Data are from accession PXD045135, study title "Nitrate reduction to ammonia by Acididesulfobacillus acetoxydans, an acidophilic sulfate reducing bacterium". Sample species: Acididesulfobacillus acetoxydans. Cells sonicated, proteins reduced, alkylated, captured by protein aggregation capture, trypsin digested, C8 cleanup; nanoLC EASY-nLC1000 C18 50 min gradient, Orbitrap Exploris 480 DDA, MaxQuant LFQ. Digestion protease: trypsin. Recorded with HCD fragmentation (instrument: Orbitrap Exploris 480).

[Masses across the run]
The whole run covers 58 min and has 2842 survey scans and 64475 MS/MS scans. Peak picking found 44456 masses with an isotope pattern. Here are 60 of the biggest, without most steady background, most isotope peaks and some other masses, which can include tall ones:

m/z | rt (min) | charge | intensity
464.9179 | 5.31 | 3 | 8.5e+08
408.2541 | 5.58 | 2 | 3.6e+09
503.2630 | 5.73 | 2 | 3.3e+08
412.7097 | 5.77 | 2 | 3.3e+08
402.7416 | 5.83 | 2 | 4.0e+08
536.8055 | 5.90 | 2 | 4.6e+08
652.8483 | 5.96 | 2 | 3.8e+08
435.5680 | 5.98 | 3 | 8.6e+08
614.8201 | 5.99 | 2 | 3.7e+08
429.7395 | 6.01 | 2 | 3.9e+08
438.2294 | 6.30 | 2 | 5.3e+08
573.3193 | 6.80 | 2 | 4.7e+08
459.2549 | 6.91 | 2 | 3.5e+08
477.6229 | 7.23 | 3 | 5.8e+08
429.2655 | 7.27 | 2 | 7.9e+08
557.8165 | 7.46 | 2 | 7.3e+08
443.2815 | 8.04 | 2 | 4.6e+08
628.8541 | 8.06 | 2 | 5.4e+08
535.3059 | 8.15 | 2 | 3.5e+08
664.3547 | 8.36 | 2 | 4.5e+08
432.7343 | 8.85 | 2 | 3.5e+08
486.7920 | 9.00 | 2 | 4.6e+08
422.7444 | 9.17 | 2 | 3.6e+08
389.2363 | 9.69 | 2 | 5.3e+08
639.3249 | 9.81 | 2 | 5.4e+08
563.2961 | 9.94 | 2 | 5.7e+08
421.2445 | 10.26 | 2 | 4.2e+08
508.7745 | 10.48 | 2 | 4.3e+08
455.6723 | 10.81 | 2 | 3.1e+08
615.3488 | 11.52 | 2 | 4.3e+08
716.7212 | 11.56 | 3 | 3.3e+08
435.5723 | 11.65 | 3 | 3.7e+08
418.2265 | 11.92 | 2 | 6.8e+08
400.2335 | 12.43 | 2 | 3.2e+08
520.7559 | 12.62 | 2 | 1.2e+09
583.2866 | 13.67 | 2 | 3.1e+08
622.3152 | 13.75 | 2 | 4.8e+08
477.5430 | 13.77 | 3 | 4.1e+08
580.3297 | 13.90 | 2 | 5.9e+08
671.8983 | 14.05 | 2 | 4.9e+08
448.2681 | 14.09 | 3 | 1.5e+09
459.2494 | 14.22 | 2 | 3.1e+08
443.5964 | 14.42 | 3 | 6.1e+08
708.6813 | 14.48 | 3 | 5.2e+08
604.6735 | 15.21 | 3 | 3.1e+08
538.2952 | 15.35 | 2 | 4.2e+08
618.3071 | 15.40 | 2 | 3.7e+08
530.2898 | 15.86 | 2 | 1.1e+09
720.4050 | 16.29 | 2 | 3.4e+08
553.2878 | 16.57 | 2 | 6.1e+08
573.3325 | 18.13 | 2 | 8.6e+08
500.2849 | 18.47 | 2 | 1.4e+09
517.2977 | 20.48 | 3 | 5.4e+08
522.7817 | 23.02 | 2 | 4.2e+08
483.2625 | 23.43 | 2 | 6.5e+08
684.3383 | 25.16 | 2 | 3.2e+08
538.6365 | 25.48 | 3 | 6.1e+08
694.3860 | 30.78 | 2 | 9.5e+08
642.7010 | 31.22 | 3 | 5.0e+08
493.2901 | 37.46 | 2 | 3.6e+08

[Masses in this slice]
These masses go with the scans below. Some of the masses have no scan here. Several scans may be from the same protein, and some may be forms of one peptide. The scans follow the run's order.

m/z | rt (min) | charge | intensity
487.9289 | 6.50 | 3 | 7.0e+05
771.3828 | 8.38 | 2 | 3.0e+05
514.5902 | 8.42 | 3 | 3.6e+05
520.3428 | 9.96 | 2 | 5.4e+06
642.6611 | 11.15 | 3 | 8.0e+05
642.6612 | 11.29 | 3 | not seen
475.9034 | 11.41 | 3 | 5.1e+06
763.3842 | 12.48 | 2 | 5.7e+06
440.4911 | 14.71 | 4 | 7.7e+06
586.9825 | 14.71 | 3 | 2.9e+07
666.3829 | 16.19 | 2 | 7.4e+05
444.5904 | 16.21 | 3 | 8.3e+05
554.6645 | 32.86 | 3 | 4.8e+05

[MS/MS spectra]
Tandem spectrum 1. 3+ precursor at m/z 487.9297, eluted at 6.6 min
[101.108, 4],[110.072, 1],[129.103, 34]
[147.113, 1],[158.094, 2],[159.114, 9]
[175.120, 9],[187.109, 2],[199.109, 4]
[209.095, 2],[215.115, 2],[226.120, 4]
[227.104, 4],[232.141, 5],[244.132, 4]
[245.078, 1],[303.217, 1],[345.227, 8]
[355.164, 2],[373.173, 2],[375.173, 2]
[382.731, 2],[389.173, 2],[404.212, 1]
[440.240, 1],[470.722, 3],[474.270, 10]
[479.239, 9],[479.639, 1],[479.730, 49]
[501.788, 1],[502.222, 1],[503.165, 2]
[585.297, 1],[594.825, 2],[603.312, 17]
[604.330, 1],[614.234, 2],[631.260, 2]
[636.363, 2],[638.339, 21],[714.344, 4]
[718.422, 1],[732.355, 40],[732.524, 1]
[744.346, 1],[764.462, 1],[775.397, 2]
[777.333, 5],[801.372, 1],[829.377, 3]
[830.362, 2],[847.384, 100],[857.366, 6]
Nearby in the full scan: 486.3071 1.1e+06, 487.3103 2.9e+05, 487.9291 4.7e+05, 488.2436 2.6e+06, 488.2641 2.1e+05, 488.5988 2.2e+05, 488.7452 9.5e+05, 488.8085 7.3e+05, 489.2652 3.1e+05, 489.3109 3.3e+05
Candidates: {"SVSGEERLTAEKR": 0.90}
Protein: ATP-dependent DNA helicase RecG (DEACI_0849, A0A8S0WHJ0)
Fragment annotation: 638.339 = y11++; 175.120 = y1; 159.114 = a2; 101.108 = Imm-K; 594.825 = y10++; 187.109 = b2; 158.094 = y1-NH3; 373.173 = b7++; 303.217 = y2; 604.330 = y5; 501.788 = y8++

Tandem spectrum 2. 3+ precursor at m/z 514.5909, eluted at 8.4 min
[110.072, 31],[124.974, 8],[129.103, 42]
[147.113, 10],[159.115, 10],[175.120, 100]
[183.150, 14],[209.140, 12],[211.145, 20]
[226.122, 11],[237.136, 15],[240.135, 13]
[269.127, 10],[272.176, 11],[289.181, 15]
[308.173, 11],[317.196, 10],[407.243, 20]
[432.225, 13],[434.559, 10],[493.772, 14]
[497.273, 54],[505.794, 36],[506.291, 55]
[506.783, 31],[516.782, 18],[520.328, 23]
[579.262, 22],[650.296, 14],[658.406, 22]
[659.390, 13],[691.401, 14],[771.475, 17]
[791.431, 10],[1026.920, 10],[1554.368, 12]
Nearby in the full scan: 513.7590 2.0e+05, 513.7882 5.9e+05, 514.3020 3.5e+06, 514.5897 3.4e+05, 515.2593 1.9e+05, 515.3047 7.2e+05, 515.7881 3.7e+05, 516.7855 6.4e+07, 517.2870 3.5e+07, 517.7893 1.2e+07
Candidates: {"HVAVIGGGNSAM(+15.99)DAAR": 0.99}
Protein: Selenate reductase, YgfK subunit (DEACI_0297, A0A8S0Y4I8)
Fragment annotation: 175.120 = y1; 110.072 = Imm-H; 520.328 = b5; 579.262 = y5; 407.243 = b4; 237.136 = b2; 289.181 = b6++; 691.401 = b8; 650.296 = y6; 432.225 = y4; 209.140 = a2; 308.173 = b3; 317.196 = y3

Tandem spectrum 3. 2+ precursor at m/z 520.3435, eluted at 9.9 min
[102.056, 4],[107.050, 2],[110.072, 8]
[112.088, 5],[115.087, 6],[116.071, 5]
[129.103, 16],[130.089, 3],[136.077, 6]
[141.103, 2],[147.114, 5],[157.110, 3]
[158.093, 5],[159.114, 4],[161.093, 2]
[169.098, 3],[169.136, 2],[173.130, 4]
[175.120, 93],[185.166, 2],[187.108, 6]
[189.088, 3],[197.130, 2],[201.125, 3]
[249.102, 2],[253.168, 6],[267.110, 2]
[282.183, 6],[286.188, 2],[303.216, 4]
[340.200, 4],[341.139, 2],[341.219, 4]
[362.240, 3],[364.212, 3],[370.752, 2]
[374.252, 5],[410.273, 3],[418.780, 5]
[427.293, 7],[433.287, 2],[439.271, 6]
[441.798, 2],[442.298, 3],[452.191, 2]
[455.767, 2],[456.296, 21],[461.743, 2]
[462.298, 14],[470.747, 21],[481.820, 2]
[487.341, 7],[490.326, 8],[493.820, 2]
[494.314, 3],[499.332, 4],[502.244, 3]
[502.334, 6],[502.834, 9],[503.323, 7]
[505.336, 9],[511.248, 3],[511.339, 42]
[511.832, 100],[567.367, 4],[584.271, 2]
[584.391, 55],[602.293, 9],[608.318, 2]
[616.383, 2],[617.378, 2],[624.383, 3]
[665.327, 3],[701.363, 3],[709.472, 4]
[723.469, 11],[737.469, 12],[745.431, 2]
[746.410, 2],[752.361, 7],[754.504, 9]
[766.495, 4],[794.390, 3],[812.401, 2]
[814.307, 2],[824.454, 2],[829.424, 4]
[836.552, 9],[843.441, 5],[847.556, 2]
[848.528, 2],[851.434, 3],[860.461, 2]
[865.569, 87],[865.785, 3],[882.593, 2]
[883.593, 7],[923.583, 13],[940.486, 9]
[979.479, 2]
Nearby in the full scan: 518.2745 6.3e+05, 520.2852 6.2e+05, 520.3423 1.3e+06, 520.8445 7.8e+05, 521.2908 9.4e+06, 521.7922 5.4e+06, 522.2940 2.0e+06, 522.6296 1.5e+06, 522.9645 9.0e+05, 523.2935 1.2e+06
Candidates: no peptide assigned

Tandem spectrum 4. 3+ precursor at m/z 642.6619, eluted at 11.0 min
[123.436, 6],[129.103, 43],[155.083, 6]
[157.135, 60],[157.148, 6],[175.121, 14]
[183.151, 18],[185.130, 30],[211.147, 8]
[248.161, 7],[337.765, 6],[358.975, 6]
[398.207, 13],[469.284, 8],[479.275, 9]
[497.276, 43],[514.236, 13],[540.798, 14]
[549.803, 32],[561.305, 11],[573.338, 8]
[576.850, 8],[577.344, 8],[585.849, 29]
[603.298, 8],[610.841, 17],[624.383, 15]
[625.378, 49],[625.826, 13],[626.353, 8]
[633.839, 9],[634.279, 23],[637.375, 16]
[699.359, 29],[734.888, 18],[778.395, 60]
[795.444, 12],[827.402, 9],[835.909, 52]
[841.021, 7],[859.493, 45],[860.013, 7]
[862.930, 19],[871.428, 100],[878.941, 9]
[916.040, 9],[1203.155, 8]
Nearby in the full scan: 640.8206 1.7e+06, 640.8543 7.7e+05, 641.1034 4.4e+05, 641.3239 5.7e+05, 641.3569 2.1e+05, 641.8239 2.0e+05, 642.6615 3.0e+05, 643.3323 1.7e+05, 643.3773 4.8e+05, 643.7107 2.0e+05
Candidates: {"ALADSAFETAHHRKESR": 0.99}
Protein: Selenate reductase, YgfK subunit (DEACI_0297, A0A8S0Y4I8)
Fragment annotation: 871.428 = y15++; 778.395 = y13++; 157.135 = a2; 835.909 = y14++; 185.130 = b2; 699.359 = y11++; 175.121 = y1; 625.826 = y10++; 561.305 = y9++; 827.402 = y14-NH3++

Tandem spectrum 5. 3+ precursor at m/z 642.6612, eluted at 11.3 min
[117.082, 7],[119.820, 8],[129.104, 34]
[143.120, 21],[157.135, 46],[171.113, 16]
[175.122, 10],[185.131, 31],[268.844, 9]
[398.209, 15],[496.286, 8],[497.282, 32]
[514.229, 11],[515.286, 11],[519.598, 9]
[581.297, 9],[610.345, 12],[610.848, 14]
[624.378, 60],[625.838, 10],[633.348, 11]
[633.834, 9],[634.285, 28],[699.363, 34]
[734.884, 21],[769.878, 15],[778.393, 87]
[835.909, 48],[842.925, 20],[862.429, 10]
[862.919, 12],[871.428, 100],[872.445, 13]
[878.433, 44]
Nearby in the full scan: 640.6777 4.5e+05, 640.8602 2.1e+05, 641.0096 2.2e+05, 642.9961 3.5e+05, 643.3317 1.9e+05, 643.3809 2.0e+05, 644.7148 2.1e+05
Same precursor as scan 4 and at about the same time. Recurring here: that scan's b2, y1, y10++, y11++, y13++, y14++ and y15++.
Candidates: {"ALADSAFETAHHRKESR": 0.90}
Protein: Selenate reductase, YgfK subunit (DEACI_0297, A0A8S0Y4I8)
Fragment annotation: 871.428 = y15++; 778.393 = y13++; 835.909 = y14++; 157.135 = a2; 699.363 = y11++; 185.131 = b2; 734.884 = y12++; 769.878 = y13-NH3++; 398.209 = y6-NH3++; 862.919 = y15-NH3++; 862.429 = y15-H2O++; 625.838 = y10++; 175.122 = y1

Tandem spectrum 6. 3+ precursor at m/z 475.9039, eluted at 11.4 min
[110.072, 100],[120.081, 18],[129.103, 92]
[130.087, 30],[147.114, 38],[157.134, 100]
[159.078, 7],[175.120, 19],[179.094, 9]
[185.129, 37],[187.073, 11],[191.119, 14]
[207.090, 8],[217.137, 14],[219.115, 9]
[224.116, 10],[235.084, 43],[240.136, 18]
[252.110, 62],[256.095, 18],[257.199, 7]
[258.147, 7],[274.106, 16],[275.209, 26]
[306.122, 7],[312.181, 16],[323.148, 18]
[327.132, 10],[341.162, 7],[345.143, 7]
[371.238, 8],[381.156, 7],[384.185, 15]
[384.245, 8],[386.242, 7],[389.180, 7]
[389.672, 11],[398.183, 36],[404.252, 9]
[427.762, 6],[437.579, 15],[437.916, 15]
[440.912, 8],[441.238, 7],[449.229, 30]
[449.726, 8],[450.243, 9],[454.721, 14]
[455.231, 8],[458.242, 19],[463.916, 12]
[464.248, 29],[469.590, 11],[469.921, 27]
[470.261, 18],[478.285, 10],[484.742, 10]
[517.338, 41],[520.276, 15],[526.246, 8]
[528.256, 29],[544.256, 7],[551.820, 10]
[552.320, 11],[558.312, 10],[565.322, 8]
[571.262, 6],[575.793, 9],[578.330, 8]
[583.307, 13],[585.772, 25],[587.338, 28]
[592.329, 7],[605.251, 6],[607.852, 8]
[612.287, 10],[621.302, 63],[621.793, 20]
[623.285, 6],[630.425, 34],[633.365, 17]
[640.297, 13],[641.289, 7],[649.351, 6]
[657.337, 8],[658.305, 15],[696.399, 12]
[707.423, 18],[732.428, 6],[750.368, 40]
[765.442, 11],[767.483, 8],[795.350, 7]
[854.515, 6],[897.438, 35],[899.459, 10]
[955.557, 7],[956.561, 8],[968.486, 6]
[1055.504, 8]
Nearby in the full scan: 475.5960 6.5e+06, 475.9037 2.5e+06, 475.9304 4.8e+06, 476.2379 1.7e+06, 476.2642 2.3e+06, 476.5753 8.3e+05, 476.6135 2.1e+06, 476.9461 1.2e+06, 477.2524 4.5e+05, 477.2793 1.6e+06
Relative to scan 5, the neutral mass is about 500.27 Da lighter. The peaks in common include that scan's b2 and y1. Shifted by that mass, divided by the ion's charge: scan 5's y12++ to 484.742 (y8++ here), y13++ to 528.256 (y9++ here), y14++ to 585.772 (y10++ here).
Candidates: {"ALADSAFETAHHR": 0.99}
Protein: Selenate reductase, YgfK subunit (DEACI_0297, A0A8S0Y4I8)
Fragment annotation: 110.072 = Imm-H; 157.134 = a2; 750.368 = y6; 185.129 = b2; 897.438 = y7; 528.256 = y9++; 585.772 = y10++; 175.120 = y1; 120.081 = Imm-F; 256.095 = internal-ADS-H2O; 312.181 = y2; 274.106 = internal-ADS; 520.276 = y4; 484.742 = y8++; 612.287 = y11-H2O++; 1055.504 = y9; 345.143 = internal-ADSA
Probable co-eluting peptide: NHAFTSHILEKK [z=3] - 147.114 = y1; 252.110 = b2; 275.209 = y2; 323.148 = b3; 404.252 = y3; 517.338 = y4; 571.262 = b5; 630.425 = y5; 767.483 = y6; 854.515 = y7; 955.557 = y8

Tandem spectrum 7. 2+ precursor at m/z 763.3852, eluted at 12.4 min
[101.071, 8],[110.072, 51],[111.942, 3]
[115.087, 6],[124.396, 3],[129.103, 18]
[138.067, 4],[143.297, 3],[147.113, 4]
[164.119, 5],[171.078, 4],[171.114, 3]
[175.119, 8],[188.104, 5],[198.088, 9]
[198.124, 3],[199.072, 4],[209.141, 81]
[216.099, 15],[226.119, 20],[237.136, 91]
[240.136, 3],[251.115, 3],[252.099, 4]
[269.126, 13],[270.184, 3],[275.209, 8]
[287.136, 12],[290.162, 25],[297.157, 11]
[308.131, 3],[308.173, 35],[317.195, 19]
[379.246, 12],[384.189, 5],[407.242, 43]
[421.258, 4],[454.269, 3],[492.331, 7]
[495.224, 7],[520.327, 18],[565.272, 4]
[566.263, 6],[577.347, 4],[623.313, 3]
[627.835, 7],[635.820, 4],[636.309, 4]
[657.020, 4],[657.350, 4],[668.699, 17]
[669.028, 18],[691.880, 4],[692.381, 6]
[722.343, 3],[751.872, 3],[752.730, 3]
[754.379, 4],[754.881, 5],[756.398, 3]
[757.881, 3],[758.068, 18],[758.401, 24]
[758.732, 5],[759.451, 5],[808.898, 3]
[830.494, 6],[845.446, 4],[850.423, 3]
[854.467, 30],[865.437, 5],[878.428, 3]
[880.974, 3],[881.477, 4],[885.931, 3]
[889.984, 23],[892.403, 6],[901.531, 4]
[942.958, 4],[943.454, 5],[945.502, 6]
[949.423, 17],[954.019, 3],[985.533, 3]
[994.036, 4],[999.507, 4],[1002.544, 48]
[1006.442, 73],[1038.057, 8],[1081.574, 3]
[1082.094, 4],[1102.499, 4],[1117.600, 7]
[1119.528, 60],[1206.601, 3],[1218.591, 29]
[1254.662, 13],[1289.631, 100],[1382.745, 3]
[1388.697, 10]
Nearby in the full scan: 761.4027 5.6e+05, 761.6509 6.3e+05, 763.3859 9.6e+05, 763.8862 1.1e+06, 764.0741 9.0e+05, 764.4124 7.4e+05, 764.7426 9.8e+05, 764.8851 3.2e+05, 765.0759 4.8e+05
Compared with scan 2, the neutral mass is about 16.00 Da lighter. The peaks in common include scan 2's b2, b3, b4, b5, y1 and y3.
Candidates: {"HVAVIGGGNSAMDAAR": 0.99}
Protein: Selenate reductase, YgfK subunit (DEACI_0297, A0A8S0Y4I8)
Fragment annotation: 1289.631 = y14; 237.136 = b2; 209.141 = a2; 1006.442 = y11; 1119.528 = y12; 110.072 = Imm-H; 407.242 = b4; 308.173 = b3; 1218.591 = y13; 290.162 = b3-H2O; 317.195 = y3; 520.327 = b5; 949.423 = y10; 379.246 = a4; 1388.697 = y15; 175.119 = y1; 492.331 = a5; 945.502 = b11-H2O; 892.403 = y9; 754.881 = precursor-H2O++ isotope; 636.309 = y14-H2O++; 1102.499 = y12-NH3; 754.379 = precursor-H2O++; 577.347 = b6; 270.184 = internal-VAV; 171.114 = internal-VA
Probable co-eluting peptide: QSAPQAPVEKHDTAAWANIKK [z=3] - 147.113 = y1; 216.099 = b2; 275.209 = y2; 287.136 = b3; 384.189 = b4; 759.451 = y6; 830.494 = y7; 901.531 = y8; 1117.600 = y10; 1254.662 = y11

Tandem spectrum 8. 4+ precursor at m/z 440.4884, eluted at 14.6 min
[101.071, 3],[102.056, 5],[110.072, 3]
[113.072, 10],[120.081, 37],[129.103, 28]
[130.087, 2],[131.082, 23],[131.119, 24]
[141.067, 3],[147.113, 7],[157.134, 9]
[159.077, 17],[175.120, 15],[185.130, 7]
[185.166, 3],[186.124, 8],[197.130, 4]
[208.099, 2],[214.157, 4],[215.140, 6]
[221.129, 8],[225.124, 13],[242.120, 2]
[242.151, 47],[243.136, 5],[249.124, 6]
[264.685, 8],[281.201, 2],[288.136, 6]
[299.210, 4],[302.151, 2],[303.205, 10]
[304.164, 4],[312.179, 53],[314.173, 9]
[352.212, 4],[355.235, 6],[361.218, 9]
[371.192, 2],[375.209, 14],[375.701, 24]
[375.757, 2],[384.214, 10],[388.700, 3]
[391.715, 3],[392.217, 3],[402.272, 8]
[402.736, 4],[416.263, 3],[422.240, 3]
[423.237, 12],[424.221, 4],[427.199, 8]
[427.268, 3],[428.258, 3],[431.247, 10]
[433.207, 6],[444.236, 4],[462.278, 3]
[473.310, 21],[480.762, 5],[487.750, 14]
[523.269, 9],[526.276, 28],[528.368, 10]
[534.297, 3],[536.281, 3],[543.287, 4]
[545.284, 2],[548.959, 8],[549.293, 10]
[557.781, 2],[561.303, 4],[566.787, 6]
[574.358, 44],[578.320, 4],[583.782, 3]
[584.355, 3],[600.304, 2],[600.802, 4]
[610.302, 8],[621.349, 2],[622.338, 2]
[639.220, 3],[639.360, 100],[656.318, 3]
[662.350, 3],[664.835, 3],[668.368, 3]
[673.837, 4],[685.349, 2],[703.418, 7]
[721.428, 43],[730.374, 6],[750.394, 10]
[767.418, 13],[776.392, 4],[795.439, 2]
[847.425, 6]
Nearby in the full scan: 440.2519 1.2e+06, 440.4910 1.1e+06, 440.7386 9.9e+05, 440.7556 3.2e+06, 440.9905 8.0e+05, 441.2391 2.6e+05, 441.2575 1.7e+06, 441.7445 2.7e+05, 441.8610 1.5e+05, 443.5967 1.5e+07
Candidates: {"AIEILSSASDEDPKKR": 0.90}
Protein: LexA repressor (lexA, A0A8S0WPI3)
Fragment annotation: 175.120 = y1; 487.750 = y8++; 528.368 = y4; 314.173 = b3; 157.134 = a2; 523.269 = y9++; 264.685 = y4++; 610.302 = y11++; 185.130 = b2; 215.140 = y5+++; 566.787 = y10++; 102.056 = Imm-E; 444.236 = y7++; 557.781 = y10-H2O++
Probable co-eluting peptide: LGKIEQELANTKEER [z=4] - 299.210 = b3; 304.164 = y2; 433.207 = y3; 561.303 = y4; 662.350 = y5; 776.392 = y6; 847.425 = y7

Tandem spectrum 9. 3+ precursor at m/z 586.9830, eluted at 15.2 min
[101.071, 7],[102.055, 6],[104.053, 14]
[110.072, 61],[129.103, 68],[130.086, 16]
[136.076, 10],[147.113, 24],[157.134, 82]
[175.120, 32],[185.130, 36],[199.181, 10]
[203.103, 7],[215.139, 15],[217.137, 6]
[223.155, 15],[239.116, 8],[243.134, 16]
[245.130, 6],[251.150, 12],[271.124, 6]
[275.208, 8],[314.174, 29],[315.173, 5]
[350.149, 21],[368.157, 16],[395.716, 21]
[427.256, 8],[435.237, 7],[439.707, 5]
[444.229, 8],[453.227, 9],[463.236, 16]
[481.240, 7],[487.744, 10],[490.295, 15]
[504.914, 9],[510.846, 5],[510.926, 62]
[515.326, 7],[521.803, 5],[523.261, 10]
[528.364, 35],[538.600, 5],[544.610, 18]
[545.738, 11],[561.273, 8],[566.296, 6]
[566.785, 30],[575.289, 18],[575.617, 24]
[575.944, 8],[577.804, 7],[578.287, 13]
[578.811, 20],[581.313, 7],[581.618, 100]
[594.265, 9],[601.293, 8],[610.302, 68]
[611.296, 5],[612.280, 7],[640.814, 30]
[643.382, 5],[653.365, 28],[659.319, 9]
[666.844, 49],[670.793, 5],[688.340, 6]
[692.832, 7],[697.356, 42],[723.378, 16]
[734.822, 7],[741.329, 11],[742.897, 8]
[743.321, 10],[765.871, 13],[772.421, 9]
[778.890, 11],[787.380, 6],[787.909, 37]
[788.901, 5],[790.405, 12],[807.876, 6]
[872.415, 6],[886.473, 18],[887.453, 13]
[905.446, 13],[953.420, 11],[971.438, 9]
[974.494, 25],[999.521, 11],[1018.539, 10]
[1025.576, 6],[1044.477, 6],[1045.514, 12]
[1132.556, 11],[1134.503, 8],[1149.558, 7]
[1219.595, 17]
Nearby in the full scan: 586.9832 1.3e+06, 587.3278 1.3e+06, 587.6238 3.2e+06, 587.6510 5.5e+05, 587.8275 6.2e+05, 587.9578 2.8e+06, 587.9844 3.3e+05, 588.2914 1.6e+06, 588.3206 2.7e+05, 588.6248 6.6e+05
Same neutral mass as scan 8, in a different charge state. Shared peaks include that scan's b3, y1, y4, y7++, y8++, y9++, y10++ and y11++.
Candidates: {"AIEILSSASDEDPKKR": 0.99}
Protein: LexA repressor (lexA, A0A8S0WPI3)
Fragment annotation: 157.134 = a2; 610.302 = y11++; 666.844 = y12++; 787.909 = y14++; 185.130 = b2; 528.364 = y4; 175.120 = y1; 566.785 = y10++; 314.174 = b3; 974.494 = y8; 1219.595 = y11; 723.378 = y13++; 887.453 = y7; 1045.514 = y9; 778.890 = y14-H2O++; 1132.556 = y10; 487.744 = y8++; 523.261 = y9++; 772.421 = y6; 444.229 = y7++; 427.256 = b4; 601.293 = y11-H2O++; 581.313 = precursor-NH3+++; 102.055 = Imm-E; 643.382 = y5
Probable co-eluting peptide: ETHLMMLDHYSQKK [z=3] - 147.113 = y1; 275.208 = y2; 368.157 = b3; 481.240 = b4; 612.280 = b5; 653.365 = y5; 743.321 = b6; 905.446 = y7; 971.438 = b8; 1018.539 = y8

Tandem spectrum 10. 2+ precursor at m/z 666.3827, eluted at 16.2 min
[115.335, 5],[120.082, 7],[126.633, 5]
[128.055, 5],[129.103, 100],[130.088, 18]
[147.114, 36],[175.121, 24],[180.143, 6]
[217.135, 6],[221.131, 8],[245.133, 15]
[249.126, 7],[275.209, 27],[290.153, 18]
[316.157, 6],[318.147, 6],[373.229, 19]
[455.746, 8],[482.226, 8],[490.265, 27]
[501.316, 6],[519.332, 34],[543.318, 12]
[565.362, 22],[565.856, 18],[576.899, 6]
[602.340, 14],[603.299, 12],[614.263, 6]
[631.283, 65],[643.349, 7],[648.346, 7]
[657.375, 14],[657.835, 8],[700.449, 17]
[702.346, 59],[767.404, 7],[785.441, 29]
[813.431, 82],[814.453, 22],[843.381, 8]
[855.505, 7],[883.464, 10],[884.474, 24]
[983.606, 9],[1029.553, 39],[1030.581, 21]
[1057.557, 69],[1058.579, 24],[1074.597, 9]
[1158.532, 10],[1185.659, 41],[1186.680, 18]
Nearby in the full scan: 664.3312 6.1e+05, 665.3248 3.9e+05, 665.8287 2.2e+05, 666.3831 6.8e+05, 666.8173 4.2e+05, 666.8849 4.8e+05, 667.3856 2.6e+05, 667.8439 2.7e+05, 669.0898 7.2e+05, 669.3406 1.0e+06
Candidates: {"SDIMRPIPFKK": 0.99}
Protein: Selenate reductase, YgfK subunit (DEACI_0297, A0A8S0Y4I8)
Fragment annotation: 129.103 = y1-H2O; 813.431 = b7; 1057.557 = b9; 1185.659 = b10; 147.114 = y1; 519.332 = y4; 785.441 = a7; 275.209 = y2; 130.088 = y1-NH3; 657.375 = precursor-H2O++; 603.299 = b5; 455.746 = b8++; 120.082 = Imm-F

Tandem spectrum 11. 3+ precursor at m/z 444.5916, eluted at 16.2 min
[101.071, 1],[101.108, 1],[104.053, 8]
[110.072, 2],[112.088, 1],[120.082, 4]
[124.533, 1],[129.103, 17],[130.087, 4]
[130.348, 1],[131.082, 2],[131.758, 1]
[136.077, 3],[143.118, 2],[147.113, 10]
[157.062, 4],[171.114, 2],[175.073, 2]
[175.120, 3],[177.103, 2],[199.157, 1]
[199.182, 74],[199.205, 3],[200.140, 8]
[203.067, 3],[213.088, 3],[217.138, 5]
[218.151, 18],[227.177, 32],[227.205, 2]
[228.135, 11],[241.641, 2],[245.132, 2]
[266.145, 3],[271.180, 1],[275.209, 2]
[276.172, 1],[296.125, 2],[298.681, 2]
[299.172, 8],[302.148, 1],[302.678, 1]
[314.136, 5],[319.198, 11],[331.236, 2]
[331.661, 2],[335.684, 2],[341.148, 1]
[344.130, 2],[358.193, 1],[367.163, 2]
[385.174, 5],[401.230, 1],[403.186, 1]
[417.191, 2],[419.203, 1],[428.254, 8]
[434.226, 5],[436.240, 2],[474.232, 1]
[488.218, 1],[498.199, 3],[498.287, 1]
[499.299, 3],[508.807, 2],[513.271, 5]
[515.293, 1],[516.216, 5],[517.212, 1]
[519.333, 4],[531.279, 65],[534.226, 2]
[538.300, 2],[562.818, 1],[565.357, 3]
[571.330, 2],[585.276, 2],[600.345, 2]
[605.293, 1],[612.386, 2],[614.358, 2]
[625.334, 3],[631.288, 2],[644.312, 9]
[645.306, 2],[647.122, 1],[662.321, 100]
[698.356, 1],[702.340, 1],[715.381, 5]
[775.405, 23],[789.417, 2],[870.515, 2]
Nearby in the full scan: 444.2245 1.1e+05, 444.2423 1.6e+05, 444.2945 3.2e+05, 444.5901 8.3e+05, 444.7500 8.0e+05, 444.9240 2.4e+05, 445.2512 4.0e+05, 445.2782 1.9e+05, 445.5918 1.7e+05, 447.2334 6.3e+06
The same neutral mass as scan 10, at another charge and at about the same time. Shared peaks include that scan's y1, y2 and y4.
Candidates: {"SDIMRPIPFKK": 0.90}
Protein: Selenate reductase, YgfK subunit (DEACI_0297, A0A8S0Y4I8)
Fragment annotation: 129.103 = y1-H2O; 147.113 = y1; 104.053 = Imm-M; 120.082 = Imm-F; 519.333 = y4; 130.087 = y1-NH3; 203.067 = b2; 565.357 = y9++; 585.276 = b5-H2O; 508.807 = y8++; 275.209 = y2; 175.073 = a2; 614.358 = y10-NH3++; 302.148 = b5++; 101.108 = Imm-K; 112.088 = Imm-R-NH3

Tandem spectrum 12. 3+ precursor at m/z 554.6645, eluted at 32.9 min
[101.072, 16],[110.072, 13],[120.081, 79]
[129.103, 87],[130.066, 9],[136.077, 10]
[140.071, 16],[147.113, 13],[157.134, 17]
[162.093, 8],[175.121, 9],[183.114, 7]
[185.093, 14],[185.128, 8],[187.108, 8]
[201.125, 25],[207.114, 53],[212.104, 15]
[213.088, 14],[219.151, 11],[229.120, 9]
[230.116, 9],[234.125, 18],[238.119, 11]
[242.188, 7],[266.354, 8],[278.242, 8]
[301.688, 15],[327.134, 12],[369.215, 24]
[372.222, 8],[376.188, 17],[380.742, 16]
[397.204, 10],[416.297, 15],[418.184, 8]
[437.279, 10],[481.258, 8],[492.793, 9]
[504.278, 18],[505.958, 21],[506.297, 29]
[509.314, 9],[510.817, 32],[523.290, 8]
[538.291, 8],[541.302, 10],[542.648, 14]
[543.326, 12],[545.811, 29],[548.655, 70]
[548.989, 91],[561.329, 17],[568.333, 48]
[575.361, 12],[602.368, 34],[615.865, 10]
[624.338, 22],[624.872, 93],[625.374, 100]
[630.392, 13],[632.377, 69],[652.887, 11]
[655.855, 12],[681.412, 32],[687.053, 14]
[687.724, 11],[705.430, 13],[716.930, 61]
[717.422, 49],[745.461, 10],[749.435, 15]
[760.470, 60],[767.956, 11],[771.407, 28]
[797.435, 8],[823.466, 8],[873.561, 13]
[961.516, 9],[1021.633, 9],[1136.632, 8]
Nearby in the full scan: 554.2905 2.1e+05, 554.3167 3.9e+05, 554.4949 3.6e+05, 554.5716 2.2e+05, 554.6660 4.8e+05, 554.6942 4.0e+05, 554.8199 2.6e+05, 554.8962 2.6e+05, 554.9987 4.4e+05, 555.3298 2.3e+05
Candidates: {"QTAILDFIKSEIRK": 0.99}
Protein: LexA repressor (lexA, A0A8S0WPI3)
Fragment annotation: 625.374 = y10++ isotope; 624.872 = y10++; 548.989 = precursor-NH3+++; 129.103 = y1-H2O; 120.081 = Imm-F; 548.655 = precursor-H2O+++; 632.377 = y5; 716.930 = y12++; 760.470 = y6; 568.333 = y9++; 510.817 = y8++; 681.412 = y11++; 771.407 = b7-H2O; 201.125 = internal-LD-CO; 624.338 = b6-H2O; 157.134 = internal-AI-CO; 376.188 = internal-LDF; 380.742 = y6++; 101.072 = a1; 416.297 = y3; 749.435 = b13-H2O++; 212.104 = b2-H2O; 213.088 = b2-NH3; 147.113 = y1; 873.561 = y7; 437.279 = y7++; 397.204 = b4-NH3; 615.865 = y10-H2O++; 230.116 = b2; 509.314 = b5-H2O; 229.120 = internal-LD; 372.222 = y6-NH3++; 185.128 = internal-AI; 242.188 = internal-IK

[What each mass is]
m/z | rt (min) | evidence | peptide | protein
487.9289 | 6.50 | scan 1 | SVSGEERLTAEKR | ATP-dependent DNA helicase RecG (A0A8S0WHJ0)
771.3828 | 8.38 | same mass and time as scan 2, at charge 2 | HVAVIGGGNSAM(+15.99)DAAR | Selenate reductase, YgfK subunit (A0A8S0Y4I8)
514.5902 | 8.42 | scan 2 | HVAVIGGGNSAM(+15.99)DAAR | Selenate reductase, YgfK subunit (A0A8S0Y4I8)
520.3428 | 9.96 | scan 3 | no label | -
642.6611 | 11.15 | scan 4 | ALADSAFETAHHRKESR | Selenate reductase, YgfK subunit (A0A8S0Y4I8)
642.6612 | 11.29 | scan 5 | ALADSAFETAHHRKESR | Selenate reductase, YgfK subunit (A0A8S0Y4I8)
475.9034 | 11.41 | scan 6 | ALADSAFETAHHR | Selenate reductase, YgfK subunit (A0A8S0Y4I8)
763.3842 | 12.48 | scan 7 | HVAVIGGGNSAMDAAR | Selenate reductase, YgfK subunit (A0A8S0Y4I8)
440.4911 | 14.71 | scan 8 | AIEILSSASDEDPKKR | lexA
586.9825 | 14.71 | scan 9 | AIEILSSASDEDPKKR | lexA
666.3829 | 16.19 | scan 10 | SDIMRPIPFKK | Selenate reductase, YgfK subunit (A0A8S0Y4I8)
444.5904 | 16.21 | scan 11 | SDIMRPIPFKK | Selenate reductase, YgfK subunit (A0A8S0Y4I8)
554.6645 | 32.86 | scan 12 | QTAILDFIKSEIRK | lexA

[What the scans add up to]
- Scans 2, 4, 5, 6, 7, 10 and 11: 4 peptides of Selenate reductase, YgfK subunit (DEACI_0297, A0A8S0Y4I8). These scans cover residues 2-12, 414-430 and 688-703 of its 1058 residues.
- Scans 8, 9 and 12: 2 peptides of LexA repressor (lexA, A0A8S0WPI3). These scans cover residues 9-22 and 66-81 of its 205 residues.